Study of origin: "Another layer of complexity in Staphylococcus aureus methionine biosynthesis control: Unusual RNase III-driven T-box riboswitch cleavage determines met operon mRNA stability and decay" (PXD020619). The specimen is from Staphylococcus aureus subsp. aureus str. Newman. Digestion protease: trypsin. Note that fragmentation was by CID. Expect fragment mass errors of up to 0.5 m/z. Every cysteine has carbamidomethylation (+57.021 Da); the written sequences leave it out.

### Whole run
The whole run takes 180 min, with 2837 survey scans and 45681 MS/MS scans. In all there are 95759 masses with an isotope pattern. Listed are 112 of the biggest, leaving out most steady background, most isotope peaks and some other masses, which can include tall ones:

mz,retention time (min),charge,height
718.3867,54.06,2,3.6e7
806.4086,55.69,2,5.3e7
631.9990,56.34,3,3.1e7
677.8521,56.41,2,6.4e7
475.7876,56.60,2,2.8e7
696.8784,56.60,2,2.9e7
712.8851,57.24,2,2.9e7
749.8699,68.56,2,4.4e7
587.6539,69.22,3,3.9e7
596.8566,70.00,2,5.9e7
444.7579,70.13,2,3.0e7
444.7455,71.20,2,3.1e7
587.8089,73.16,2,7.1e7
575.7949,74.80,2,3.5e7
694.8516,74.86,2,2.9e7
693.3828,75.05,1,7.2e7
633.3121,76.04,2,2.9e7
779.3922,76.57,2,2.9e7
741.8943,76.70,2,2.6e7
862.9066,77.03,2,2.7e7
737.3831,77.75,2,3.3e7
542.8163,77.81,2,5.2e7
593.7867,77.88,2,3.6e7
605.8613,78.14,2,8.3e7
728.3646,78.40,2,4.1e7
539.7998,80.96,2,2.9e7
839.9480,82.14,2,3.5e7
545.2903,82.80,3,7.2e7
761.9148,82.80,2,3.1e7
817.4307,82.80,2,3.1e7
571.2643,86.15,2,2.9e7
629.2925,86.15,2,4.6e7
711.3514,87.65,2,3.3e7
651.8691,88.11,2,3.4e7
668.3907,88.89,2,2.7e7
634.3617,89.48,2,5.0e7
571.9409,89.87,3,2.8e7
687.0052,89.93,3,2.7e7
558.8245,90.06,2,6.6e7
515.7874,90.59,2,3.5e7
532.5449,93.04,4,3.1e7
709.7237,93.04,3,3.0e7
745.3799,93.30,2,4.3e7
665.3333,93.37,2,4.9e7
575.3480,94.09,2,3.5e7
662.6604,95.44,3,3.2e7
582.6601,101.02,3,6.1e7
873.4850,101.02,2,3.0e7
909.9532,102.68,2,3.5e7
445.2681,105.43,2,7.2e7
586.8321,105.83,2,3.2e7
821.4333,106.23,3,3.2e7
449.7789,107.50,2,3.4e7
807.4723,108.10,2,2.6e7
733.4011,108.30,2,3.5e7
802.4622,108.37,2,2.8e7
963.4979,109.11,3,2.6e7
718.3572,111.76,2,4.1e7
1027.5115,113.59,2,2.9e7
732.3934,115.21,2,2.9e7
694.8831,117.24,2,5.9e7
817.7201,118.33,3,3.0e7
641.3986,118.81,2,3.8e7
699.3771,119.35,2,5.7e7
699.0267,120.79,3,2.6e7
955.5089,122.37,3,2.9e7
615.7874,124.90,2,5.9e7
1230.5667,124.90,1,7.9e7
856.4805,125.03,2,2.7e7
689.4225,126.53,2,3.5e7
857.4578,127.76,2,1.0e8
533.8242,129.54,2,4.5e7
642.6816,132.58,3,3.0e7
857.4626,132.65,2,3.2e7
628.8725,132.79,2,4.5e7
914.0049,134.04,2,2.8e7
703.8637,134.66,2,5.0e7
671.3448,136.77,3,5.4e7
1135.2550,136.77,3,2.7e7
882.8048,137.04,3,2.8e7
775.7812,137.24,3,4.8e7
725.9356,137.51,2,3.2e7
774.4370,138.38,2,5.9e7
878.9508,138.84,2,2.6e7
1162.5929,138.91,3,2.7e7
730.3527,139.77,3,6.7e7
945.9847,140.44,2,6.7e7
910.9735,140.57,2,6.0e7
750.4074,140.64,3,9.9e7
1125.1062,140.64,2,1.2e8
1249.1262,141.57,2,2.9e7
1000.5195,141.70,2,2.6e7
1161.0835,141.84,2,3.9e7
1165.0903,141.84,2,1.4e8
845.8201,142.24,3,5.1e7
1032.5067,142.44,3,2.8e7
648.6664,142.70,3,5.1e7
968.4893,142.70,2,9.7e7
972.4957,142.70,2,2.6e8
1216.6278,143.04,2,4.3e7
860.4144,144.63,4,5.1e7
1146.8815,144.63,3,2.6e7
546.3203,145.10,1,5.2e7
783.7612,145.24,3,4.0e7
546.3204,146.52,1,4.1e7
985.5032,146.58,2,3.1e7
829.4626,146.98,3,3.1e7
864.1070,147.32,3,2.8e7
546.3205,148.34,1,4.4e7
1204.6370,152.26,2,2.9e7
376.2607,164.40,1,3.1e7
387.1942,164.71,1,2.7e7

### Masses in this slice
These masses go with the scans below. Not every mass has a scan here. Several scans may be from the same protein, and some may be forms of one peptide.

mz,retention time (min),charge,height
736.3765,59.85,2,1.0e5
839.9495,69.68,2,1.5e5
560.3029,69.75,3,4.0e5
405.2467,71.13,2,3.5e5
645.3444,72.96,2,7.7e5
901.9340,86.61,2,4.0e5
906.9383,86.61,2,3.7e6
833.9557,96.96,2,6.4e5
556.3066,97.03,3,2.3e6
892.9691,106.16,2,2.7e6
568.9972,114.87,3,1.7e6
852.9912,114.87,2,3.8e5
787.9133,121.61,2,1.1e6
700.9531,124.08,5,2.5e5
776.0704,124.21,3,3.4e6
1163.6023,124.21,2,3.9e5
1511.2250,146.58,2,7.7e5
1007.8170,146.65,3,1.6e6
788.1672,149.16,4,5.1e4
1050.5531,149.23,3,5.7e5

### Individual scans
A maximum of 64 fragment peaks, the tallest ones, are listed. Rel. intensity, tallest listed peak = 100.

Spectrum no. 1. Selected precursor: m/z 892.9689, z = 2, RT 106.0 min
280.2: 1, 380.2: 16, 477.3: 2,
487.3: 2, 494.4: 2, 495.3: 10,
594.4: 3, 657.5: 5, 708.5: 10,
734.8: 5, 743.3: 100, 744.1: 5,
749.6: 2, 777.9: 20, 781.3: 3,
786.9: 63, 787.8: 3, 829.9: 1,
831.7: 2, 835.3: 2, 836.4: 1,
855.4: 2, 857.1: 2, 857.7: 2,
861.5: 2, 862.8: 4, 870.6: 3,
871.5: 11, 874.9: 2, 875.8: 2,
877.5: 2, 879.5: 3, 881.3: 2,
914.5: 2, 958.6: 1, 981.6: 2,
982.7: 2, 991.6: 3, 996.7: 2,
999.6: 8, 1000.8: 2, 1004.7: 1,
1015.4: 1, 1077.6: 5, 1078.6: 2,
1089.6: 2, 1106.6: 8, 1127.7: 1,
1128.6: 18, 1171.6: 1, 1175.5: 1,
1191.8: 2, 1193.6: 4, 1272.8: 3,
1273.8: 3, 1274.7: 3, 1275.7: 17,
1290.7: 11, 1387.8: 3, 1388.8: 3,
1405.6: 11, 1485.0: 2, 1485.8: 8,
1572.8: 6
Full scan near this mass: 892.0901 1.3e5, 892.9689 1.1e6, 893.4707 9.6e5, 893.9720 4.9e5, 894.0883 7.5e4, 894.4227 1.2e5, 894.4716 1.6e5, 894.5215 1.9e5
Matches:
1. VLSPLFEQYNVDPQK[Label:13C(6)15N(2)] [confident, 99%]
From: Haloacid dehalogenase-like hydrolase (NWMN_0517, A0A0H3K6G3)
Peak labels: 743.3 y12²⁺; 786.9 y13²⁺; 777.9 y13-H2O²⁺; 1128.6 y9; 1275.7 y10; 380.2 y3; 1405.6 b12; 1290.7 b11; 871.5 y7; 495.3 y4; 708.5 y6; 1485.8 y12; 999.6 y8; 1572.8 y13; 657.5 b6; 1077.6 b9; 1272.8 b11-H2O; 594.4 y5; 1387.8 b12-H2O; 982.7 y8-NH3; 1078.6 b9+i; 914.5 b8

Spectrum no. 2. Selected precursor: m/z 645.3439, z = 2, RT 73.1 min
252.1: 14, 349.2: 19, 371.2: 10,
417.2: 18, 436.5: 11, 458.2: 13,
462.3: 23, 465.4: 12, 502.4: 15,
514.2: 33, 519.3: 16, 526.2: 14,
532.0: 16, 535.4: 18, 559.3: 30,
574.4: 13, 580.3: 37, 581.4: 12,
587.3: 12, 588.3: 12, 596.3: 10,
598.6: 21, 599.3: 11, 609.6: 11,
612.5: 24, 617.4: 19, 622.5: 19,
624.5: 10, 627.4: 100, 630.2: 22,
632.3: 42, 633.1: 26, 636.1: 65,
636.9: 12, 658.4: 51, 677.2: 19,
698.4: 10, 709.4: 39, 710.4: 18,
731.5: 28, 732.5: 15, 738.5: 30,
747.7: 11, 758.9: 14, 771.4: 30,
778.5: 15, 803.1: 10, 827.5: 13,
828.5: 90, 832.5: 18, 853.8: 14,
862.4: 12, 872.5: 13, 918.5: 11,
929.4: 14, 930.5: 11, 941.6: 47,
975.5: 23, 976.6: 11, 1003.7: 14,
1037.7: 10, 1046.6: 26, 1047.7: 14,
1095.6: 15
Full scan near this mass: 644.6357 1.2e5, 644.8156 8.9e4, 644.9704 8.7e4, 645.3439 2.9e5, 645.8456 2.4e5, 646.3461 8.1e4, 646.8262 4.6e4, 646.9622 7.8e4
Matches:
1. GYQLGIVTSDTK[Label:13C(6)15N(2)] [confident, 99%]
From: Haloacid dehalogenase-like hydrolase (NWMN_0517, A0A0H3K6G3)
Peak labels: 828.5 y8; 636.1 precursor-H2O²⁺; 658.4 y6; 941.6 y9; 632.3 b6; 559.3 y5; 771.4 y7; 731.5 b7; 462.3 b4; 349.2 b3; 832.5 b8; 535.4 y10²⁺; 519.3 b5; 502.4 b5-NH3; 732.5 b7+i; 458.2 y4; 371.2 y3

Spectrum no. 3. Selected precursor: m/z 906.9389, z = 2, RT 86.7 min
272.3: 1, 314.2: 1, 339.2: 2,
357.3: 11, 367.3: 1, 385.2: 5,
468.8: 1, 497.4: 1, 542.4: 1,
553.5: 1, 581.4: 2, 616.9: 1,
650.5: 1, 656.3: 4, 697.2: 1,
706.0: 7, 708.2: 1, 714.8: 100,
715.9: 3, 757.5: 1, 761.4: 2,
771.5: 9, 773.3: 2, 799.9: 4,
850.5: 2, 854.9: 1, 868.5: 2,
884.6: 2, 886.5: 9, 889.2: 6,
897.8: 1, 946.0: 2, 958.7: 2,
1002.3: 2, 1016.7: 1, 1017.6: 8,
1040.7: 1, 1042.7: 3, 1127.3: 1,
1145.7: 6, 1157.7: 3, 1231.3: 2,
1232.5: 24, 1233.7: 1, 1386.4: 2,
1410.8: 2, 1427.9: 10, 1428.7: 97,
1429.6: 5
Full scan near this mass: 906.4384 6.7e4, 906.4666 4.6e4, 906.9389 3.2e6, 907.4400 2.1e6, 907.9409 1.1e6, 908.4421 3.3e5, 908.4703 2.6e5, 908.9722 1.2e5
Matches:
1. LTGIPVSQMDDNDIER[Label:13C(6)15N(4)] [confident, 99%]
From: ATP-dependent Clp protease ATP-binding subunit ClpL (clpL, Q99R88)
Peak labels: 714.8 y12²⁺; 1428.7 y12; 1232.5 y10; 357.3 a4; 771.5 y6; 886.5 y7; 1017.6 y8; 706.0 y12-H2O²⁺; 1145.7 y9; 1429.6 y12+i; 385.2 b4; 656.3 y5; 799.9 y14²⁺; 1157.7 b11; 1042.7 b10; 850.5 y15²⁺; 1410.8 y12-H2O; 581.4 b6; 542.4 y4; 1233.7 y10+i

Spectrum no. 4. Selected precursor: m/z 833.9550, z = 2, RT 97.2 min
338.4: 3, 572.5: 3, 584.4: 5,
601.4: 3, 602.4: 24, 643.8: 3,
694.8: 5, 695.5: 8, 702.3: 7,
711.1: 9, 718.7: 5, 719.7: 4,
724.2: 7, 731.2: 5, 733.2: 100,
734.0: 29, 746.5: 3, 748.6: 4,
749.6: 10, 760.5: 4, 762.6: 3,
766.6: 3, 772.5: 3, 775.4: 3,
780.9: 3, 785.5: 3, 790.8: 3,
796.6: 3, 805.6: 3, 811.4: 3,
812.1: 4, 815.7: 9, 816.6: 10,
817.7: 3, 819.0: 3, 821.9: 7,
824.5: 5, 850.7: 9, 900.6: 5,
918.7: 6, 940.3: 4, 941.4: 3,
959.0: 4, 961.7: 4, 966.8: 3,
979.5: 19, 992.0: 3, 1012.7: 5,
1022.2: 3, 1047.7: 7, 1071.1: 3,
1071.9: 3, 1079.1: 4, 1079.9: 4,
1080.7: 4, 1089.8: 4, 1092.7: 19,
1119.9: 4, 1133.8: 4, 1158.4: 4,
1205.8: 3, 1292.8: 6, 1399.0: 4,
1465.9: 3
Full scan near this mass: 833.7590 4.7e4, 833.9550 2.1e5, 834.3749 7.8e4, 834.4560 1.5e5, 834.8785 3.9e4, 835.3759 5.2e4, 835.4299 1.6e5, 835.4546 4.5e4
Matches:
1. FVQSLLETFPVHNK[Label:13C(6)15N(2)] [confident, 99%]
From: Haloacid dehalogenase-like hydrolase (NWMN_0517, A0A0H3K6G3)
Peak labels: 602.4 y5; 979.5 y8; 1092.7 y9; 749.6 y6; 850.7 y7; 711.1 y12²⁺; 1047.7 b9-H2O; 1292.8 y11; 918.7 b8; 584.4 y5-H2O; 900.6 b8-H2O; 961.7 y8-H2O; 1399.0 b12; 1205.8 y10

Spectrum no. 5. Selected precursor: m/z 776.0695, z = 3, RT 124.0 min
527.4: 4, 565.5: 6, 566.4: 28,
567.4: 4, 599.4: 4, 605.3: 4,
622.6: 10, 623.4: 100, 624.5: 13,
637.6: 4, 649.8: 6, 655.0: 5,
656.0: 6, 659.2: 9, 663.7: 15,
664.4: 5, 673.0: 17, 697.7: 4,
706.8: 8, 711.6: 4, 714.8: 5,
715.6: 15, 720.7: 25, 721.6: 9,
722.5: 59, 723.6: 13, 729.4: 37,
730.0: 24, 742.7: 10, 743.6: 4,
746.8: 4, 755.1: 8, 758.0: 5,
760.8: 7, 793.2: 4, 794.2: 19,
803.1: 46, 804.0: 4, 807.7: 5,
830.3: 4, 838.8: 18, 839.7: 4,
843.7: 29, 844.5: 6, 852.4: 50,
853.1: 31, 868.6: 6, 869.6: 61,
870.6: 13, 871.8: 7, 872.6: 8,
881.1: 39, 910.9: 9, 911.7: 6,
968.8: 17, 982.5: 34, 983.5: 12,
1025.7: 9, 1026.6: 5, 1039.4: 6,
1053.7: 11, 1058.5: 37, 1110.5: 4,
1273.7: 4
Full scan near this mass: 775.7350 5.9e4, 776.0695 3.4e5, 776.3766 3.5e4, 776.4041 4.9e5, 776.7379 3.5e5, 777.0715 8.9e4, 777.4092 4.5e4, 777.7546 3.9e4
Matches:
1. AGFDDGNR[Label:13C(6)15N(4)]PIGSFLFVGPTGVGK[Label:13C(6)15N(2)] [confident, 99%]
From: ATP-dependent Clp protease ATP-binding subunit ClpL (clpL, Q99R88)
Peak labels: 623.4 y7; 869.6 y9; 722.5 y8; 852.4 b16²⁺; 803.1 b15²⁺; 881.1 b17²⁺; 1058.5 b21²⁺; 729.4 b14²⁺; 982.5 y10; 843.7 b16-H2O²⁺; 566.4 y6; 968.8 y19²⁺; 673.0 b13²⁺; 624.5 y7+i; 723.6 y8+i; 870.6 y9+i; 983.5 y10+i; 1053.7 b10; 742.7 y15²⁺; 910.9 y18²⁺; 565.5 y11²⁺; 1273.7 y13; 599.4 b12²⁺; 527.4 b10²⁺; 637.6 y13²⁺; 1110.5 b11; 567.4 y6+i

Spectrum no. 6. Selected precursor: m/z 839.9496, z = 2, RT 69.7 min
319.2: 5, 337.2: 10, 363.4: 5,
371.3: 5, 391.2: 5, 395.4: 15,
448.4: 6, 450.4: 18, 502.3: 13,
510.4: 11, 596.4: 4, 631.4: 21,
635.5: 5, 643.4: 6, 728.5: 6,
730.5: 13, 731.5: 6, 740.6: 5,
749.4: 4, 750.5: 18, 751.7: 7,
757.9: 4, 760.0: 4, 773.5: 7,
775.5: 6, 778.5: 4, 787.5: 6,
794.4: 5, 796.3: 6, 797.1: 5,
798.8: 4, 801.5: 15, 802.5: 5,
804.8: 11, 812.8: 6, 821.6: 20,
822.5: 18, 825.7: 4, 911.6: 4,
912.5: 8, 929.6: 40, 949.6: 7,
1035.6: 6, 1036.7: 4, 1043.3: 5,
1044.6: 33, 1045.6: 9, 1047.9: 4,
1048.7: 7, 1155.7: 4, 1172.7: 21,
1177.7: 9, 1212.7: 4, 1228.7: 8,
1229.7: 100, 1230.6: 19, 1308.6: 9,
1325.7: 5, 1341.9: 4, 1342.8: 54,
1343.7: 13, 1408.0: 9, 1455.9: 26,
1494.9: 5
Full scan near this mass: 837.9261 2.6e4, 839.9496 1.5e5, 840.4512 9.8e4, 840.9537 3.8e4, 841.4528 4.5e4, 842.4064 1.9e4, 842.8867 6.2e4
Matches:
1. SK[Label:13C(6)15N(2)]IIGQDQAVEMVSR[Label:13C(6)15N(4)] [confident, 99%]
From: ATP-dependent Clp protease ATP-binding subunit ClpL (clpL, Q99R88)
Peak labels: 1229.7 y11; 1342.8 y12; 929.6 y8; 1044.6 y9; 1455.9 y13; 631.4 y5; 1172.7 y10; 1230.6 y11+i; 450.4 b4; 750.5 b7; 801.5 y7; 730.5 y6; 502.3 y4; 1343.7 y12+i; 337.2 b3; 1177.7 b11; 1045.6 y9+i; 1408.0 b13; 912.5 y8-NH3; 949.6 b9; 1048.7 b10; 731.5 y6+i; 728.5 y13²⁺; 319.2 b3-H2O; 635.5 b6; 802.5 y7+i; 1325.7 y12-NH3; 371.3 y3; 1494.9 b14; 911.6 y8-H2O; 1212.7 y11-NH3; 1155.7 y10-NH3

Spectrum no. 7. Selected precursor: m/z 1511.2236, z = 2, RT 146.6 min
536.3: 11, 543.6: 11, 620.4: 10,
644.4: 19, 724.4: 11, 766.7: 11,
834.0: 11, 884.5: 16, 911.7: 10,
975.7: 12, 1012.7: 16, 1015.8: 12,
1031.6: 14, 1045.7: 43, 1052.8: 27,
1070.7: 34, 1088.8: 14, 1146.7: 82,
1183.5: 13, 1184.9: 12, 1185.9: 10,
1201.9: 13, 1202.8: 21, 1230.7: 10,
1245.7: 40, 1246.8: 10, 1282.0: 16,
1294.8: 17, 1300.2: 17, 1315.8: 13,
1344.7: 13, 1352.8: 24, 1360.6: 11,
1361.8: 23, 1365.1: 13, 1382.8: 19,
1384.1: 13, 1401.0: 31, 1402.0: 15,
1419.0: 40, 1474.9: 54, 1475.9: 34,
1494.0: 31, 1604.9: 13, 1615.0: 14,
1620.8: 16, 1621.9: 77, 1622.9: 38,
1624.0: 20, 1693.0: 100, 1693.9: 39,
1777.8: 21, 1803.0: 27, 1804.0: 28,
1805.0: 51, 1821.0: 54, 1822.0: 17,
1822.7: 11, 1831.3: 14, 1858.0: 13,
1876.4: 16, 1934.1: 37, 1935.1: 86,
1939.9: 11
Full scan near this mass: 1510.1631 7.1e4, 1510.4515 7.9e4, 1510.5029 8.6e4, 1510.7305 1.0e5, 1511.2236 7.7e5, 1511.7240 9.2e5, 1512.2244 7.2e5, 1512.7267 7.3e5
Matches:
1. SVMGSGSLQQIIQAFNDVTGQDTTDWSK[Label:13C(6)15N(2)] [fairly confident, 90%]
From: Haloacid dehalogenase-like hydrolase (NWMN_0517, A0A0H3K6G3)
Peak labels: 1693.0 y15; 1146.7 y10; 1621.9 y14; 1474.9 y13; 1821.0 y16; 1045.7 y9; 1245.7 y11; 1693.9 y15+i; 1622.9 y14+i; 1934.1 y17; 1070.7 b11-H2O; 1475.9 y13+i; 1401.0 b14; 1803.0 y16-H2O; 1352.8 y25²⁺; 644.4 y5; 1822.0 y16+i; 1402.0 b14+i; 1088.8 b11; 1604.9 y14-NH3; 1201.9 b12; 975.7 b10; 1184.9 b12-NH3; 543.6 y4; 1246.8 y11+i; 1185.9 b12-NH3+i

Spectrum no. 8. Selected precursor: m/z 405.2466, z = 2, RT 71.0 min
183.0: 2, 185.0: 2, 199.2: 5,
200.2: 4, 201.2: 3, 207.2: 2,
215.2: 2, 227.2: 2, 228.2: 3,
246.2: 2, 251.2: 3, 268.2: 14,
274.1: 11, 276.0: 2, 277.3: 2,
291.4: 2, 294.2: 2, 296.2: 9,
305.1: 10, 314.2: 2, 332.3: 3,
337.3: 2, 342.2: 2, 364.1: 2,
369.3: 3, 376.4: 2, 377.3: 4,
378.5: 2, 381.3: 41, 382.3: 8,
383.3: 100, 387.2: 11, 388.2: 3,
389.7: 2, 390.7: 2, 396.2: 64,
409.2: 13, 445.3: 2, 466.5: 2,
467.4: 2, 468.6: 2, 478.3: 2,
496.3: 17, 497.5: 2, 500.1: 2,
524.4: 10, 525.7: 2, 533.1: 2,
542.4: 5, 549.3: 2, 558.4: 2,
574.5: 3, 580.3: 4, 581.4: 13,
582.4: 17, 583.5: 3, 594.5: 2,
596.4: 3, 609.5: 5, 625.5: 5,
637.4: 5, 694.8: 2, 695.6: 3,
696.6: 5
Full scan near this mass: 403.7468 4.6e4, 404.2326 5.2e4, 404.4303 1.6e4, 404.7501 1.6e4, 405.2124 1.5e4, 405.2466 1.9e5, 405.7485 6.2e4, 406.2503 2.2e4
Matches:
1. EALIDLK[Label:13C(6)15N(2)] [confident, 98%]
From: Haloacid dehalogenase-like hydrolase (NWMN_0517, A0A0H3K6G3)
Peak labels: 383.3 y3; 396.2 precursor-H2O²⁺; 496.3 y4; 268.2 y2; 409.2 b4-H2O; 305.1 y5²⁺; 524.4 b5-H2O; 296.2 b3-H2O; 609.5 y5; 637.4 b6-H2O; 542.4 b5; 201.2 b2

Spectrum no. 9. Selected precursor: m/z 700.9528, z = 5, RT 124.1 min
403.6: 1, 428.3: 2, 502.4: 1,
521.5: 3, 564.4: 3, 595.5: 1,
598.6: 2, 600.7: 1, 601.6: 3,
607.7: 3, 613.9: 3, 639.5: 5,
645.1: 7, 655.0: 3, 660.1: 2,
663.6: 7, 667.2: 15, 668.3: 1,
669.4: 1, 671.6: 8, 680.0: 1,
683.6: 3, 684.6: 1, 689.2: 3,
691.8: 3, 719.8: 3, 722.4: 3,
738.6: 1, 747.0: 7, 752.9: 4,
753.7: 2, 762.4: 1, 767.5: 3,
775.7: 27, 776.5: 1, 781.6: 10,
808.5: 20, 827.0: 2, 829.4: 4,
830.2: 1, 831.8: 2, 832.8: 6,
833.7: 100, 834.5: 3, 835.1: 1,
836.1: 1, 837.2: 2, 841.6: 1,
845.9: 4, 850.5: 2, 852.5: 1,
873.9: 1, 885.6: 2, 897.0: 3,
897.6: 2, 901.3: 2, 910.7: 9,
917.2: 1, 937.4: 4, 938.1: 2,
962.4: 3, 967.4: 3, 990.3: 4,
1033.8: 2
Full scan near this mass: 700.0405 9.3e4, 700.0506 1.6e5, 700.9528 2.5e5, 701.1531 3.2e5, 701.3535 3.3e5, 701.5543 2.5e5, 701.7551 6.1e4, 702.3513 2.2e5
Matches:
1. GITMDVSQDAK[Label:13C(6)15N(2)]DWLIEEGYDEELGAR[Label:13C(6)15N(4)]PLR[Label:13C(6)15N(4)]R[Label:13C(6)15N(4)] [leaning, 80%]
2. something else [doubtful, 20%]
From: ATP-dependent Clp protease ATP-binding subunit ClpL (clpL, Q99R88), if the peptide is right
Peak labels: 781.6 y13²⁺ or y6-NH3; 910.7 y15²⁺; 671.6 y11²⁺

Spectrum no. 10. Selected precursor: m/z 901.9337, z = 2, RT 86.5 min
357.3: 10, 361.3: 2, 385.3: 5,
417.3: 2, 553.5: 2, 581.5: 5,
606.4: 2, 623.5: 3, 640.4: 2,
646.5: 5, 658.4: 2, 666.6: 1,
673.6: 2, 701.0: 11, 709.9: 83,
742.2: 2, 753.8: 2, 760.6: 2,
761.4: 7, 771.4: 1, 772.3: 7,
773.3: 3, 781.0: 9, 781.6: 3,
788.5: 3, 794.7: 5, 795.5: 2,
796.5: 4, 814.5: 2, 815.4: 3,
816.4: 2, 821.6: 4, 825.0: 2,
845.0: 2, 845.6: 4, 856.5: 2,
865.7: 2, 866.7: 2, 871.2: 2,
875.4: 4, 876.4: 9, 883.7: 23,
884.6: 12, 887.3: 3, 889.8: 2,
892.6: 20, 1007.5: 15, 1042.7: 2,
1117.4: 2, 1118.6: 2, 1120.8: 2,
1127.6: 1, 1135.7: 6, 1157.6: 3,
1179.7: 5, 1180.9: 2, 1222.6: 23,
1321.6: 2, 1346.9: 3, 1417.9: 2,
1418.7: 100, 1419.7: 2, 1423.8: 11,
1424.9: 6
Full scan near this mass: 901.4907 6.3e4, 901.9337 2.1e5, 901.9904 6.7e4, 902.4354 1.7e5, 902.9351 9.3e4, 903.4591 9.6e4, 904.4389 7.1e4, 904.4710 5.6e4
Compared with scan 3, this peptide measures about 10.01 Da lighter. The peaks in common include that scan's b4, b6, b10 and b11. Moved by the same mass: that scan's y5 to 646.5, y6 to 761.4, y7 to 876.4, y8 to 1007.5, y9 to 1135.7.
Matches:
1. LTGIPVSQMDDNDIER [confident, 99%]
From: ATP-dependent Clp protease ATP-binding subunit ClpL (clpL, Q99R88)
Peak labels: 1418.7 y12; 709.9 y12²⁺; 1222.6 y10; 1007.5 y8; 701.0 y12-H2O²⁺; 357.3 a4; 876.4 y7; 761.4 y6; 1135.7 y9; 385.3 b4; 646.5 y5; 581.5 b6; 845.6 y15²⁺; 796.5 b8; 1157.6 b11; 417.3 y3; 1419.7 y12+i; 640.4 a7; 1042.7 b10

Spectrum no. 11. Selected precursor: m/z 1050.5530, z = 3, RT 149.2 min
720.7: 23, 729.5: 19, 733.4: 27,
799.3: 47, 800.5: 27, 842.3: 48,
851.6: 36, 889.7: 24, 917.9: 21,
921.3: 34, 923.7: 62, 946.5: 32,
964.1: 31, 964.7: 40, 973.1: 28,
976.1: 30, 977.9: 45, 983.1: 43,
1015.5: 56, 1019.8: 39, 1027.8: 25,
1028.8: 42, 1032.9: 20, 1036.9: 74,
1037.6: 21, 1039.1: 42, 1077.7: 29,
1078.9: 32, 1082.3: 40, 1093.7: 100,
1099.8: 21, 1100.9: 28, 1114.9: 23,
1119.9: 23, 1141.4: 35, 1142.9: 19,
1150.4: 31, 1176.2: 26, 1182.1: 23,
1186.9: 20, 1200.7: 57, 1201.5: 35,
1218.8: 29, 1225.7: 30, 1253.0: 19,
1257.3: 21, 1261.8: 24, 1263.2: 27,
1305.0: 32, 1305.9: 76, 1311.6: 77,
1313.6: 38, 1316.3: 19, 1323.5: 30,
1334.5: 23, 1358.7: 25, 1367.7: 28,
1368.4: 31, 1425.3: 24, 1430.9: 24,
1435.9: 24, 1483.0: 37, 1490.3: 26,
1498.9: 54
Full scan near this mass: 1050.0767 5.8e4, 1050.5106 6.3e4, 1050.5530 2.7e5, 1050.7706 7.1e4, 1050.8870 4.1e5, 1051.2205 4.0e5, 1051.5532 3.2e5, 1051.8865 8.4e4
Matches:
1. ANPQILTLLLQVMDDGNLTDGQGNVINFK[Label:13C(6)15N(2)] [fairly confident, 90%]
From: ATP-dependent Clp protease ATP-binding subunit ClpL (clpL, Q99R88)
Peak labels: 1093.7 y20²⁺; 1311.6 b25²⁺; 1036.9 y19²⁺; 923.7 y17²⁺; 1200.7 y11; 799.3 y7; 964.7 b9; 1313.6 y12 or y24²⁺; 1483.0 y27²⁺; 851.6 b8; 1150.4 y21²⁺; 1077.7 b10; 973.1 y18²⁺; 1367.7 b26²⁺; 1176.2 b22²⁺; 1261.8 b24²⁺; 1435.9 b13; 1257.3 y23²⁺; 1099.8 y10

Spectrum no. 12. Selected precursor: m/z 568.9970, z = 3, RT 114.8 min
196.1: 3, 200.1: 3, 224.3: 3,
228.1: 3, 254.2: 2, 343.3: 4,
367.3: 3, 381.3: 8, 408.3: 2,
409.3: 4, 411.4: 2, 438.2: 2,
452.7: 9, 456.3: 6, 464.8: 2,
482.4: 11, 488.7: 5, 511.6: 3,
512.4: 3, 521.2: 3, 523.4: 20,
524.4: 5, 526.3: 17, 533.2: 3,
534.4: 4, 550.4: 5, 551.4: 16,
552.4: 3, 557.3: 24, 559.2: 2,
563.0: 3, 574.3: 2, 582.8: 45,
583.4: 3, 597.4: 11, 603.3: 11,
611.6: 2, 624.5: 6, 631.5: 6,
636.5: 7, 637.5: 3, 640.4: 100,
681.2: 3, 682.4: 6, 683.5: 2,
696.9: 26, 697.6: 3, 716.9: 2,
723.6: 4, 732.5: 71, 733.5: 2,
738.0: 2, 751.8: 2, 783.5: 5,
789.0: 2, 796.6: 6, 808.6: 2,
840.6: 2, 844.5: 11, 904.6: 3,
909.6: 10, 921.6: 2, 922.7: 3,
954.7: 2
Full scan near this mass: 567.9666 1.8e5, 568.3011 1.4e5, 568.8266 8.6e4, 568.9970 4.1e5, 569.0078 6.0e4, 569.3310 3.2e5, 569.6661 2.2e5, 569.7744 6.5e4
Matches:
1. QLAIDLFGNK[Label:13C(6)15N(2)]DALIR[Label:13C(6)15N(4)] [confident, 99%]
From: ATP-dependent Clp protease ATP-binding subunit ClpL (clpL, Q99R88)
Peak labels: 640.4 y11²⁺; 732.5 y13²⁺; 582.8 y10²⁺; 696.9 y12²⁺; 523.4 b5-H2O; 526.3 y9²⁺; 597.4 y5; 482.4 y4; 603.3 b11-H2O²⁺; 452.7 y8²⁺; 524.4 b5-H2O+i; 409.3 b4-NH3; 904.6 y8; 411.4 y3; 789.0 y14²⁺

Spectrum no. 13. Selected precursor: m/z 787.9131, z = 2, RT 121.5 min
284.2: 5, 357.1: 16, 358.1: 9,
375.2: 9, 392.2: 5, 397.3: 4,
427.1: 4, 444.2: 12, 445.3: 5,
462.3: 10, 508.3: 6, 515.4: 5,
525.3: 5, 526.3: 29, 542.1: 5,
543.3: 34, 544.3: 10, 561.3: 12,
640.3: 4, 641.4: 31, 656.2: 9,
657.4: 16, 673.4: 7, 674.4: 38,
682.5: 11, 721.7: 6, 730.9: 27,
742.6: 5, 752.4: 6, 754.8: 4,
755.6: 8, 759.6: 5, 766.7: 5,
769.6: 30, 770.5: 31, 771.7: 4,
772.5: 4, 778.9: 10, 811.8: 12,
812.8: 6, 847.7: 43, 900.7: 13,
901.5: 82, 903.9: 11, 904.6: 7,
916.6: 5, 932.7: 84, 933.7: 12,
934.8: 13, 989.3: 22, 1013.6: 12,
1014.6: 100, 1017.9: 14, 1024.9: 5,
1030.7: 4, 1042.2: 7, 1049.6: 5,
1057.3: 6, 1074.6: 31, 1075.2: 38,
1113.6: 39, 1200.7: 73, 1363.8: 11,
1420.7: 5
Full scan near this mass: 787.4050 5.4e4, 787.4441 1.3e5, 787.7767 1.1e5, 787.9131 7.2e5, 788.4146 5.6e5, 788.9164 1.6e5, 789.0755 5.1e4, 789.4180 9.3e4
Matches:
1. NPYSVILFDEIEK[Label:13C(6)15N(2)] [confident, 99%]
From: ATP-dependent Clp protease ATP-binding subunit ClpL (clpL, Q99R88)
Peak labels: 1014.6 y8; 901.5 y7; 1200.7 y10; 1113.6 y9; 674.4 b6; 543.3 b5-H2O; 641.4 y5; 526.3 y4; 730.9 y12²⁺; 357.1 b3-H2O; 657.4 b6-NH3; 444.2 b4-H2O; 561.3 b5; 682.5 y11²⁺; 1363.8 y11; 778.9 precursor-H2O²⁺; 462.3 b4; 375.2 b3; 673.4 y11-H2O²⁺; 508.3 y4-H2O; 1049.6 b9; 1420.7 b12; 916.6 b8-H2O; 284.2 y2; 759.6 a7; 397.3 y3

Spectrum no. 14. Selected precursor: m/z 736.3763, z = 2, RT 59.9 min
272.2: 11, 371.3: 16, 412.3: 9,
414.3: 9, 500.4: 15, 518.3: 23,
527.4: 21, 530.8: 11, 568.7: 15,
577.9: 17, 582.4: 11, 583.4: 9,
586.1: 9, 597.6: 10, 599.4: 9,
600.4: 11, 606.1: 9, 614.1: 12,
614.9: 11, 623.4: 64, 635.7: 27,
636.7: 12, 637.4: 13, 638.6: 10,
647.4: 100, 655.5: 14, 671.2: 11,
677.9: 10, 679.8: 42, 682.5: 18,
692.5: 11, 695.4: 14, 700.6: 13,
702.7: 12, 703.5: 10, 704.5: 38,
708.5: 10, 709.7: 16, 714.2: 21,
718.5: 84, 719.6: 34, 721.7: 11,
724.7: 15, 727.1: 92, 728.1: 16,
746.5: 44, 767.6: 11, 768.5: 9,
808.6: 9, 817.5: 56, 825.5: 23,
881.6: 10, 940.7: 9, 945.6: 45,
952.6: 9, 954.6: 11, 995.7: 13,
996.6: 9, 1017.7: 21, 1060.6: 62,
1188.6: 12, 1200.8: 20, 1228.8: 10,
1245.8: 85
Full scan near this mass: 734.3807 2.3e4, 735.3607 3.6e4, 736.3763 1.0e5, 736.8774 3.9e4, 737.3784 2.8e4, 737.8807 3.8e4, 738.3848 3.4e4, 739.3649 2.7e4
Matches:
1. IIGQDQAVEM[Oxidation]VSR[Label:13C(6)15N(4)] [confident, 99%]
From: ATP-dependent Clp protease ATP-binding subunit ClpL (clpL, Q99R88)
Peak labels: 647.4 y5; 727.1 precursor-H2O²⁺; 1245.8 y11; 623.4 y11²⁺; 1060.6 y9; 817.5 y7; 945.6 y8; 746.5 y6; 679.8 y12²⁺; 518.3 y4; 825.5 b8; 527.4 b5; 1200.8 b11; 371.3 y3; 655.5 b6; 637.4 b6-H2O; 1188.6 y10; 272.2 y2; 954.6 b9; 530.8 y9²⁺; 708.5 b7-H2O; 412.3 b4; 808.6 b8-NH3

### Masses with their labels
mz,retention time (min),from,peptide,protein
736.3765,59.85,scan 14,IIGQDQAVEM[Oxidation]VSR[Label:13C(6)15N(4)],clpL
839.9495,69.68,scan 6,SK[Label:13C(6)15N(2)]IIGQDQAVEMVSR[Label:13C(6)15N(4)],clpL
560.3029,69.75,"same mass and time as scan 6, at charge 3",SK[Label:13C(6)15N(2)]IIGQDQAVEMVSR[Label:13C(6)15N(4)],clpL
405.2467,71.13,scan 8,EALIDLK[Label:13C(6)15N(2)],Haloacid dehalogenase-like hydrolase (A0A0H3K6G3)
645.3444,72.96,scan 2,GYQLGIVTSDTK[Label:13C(6)15N(2)],Haloacid dehalogenase-like hydrolase (A0A0H3K6G3)
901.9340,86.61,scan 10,LTGIPVSQMDDNDIER,clpL
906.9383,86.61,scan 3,LTGIPVSQMDDNDIER[Label:13C(6)15N(4)],clpL
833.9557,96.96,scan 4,FVQSLLETFPVHNK[Label:13C(6)15N(2)],Haloacid dehalogenase-like hydrolase (A0A0H3K6G3)
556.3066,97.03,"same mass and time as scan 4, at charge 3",FVQSLLETFPVHNK[Label:13C(6)15N(2)],Haloacid dehalogenase-like hydrolase (A0A0H3K6G3)
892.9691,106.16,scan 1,VLSPLFEQYNVDPQK[Label:13C(6)15N(2)],Haloacid dehalogenase-like hydrolase (A0A0H3K6G3)
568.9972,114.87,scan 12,QLAIDLFGNK[Label:13C(6)15N(2)]DALIR[Label:13C(6)15N(4)],clpL
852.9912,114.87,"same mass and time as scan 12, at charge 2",QLAIDLFGNK[Label:13C(6)15N(2)]DALIR[Label:13C(6)15N(4)],clpL
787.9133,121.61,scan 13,NPYSVILFDEIEK[Label:13C(6)15N(2)],clpL
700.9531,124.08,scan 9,GITMDVSQDAK[Label:13C(6)15N(2)]DWLIEEGYDEELGAR[Label:13C(6)15N(4)]PLR[Label:13C(6)15N(4)]R[Label:13C(6)15N(4)] (uncertain),"clpL, if the peptide is right"
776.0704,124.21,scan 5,AGFDDGNR[Label:13C(6)15N(4)]PIGSFLFVGPTGVGK[Label:13C(6)15N(2)],clpL
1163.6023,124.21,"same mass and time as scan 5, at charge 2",AGFDDGNR[Label:13C(6)15N(4)]PIGSFLFVGPTGVGK[Label:13C(6)15N(2)],clpL
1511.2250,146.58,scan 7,SVMGSGSLQQIIQAFNDVTGQDTTDWSK[Label:13C(6)15N(2)],Haloacid dehalogenase-like hydrolase (A0A0H3K6G3)
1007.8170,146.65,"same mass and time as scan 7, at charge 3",SVMGSGSLQQIIQAFNDVTGQDTTDWSK[Label:13C(6)15N(2)],Haloacid dehalogenase-like hydrolase (A0A0H3K6G3)
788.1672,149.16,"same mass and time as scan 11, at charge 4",ANPQILTLLLQVMDDGNLTDGQGNVINFK[Label:13C(6)15N(2)],clpL
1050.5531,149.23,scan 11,ANPQILTLLLQVMDDGNLTDGQGNVINFK[Label:13C(6)15N(2)],clpL

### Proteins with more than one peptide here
- Scans 1, 2, 4, 7 and 8: 5 peptides of Haloacid dehalogenase-like hydrolase (NWMN_0517, A0A0H3K6G3). These scans cover residues 26-39, 57-84, 106-112, 115-126 and 160-174 of its 227 residues.
- Scans 3, 5, 6, 10, 11, 12, 13 and 14: 7 peptides of ATP-dependent Clp protease ATP-binding subunit ClpL (clpL, Q99R88). These scans cover residues 395-410, 420-434, 441-463, 469-483 and 522-563 of its 701 residues. Scan 9 may belong here too.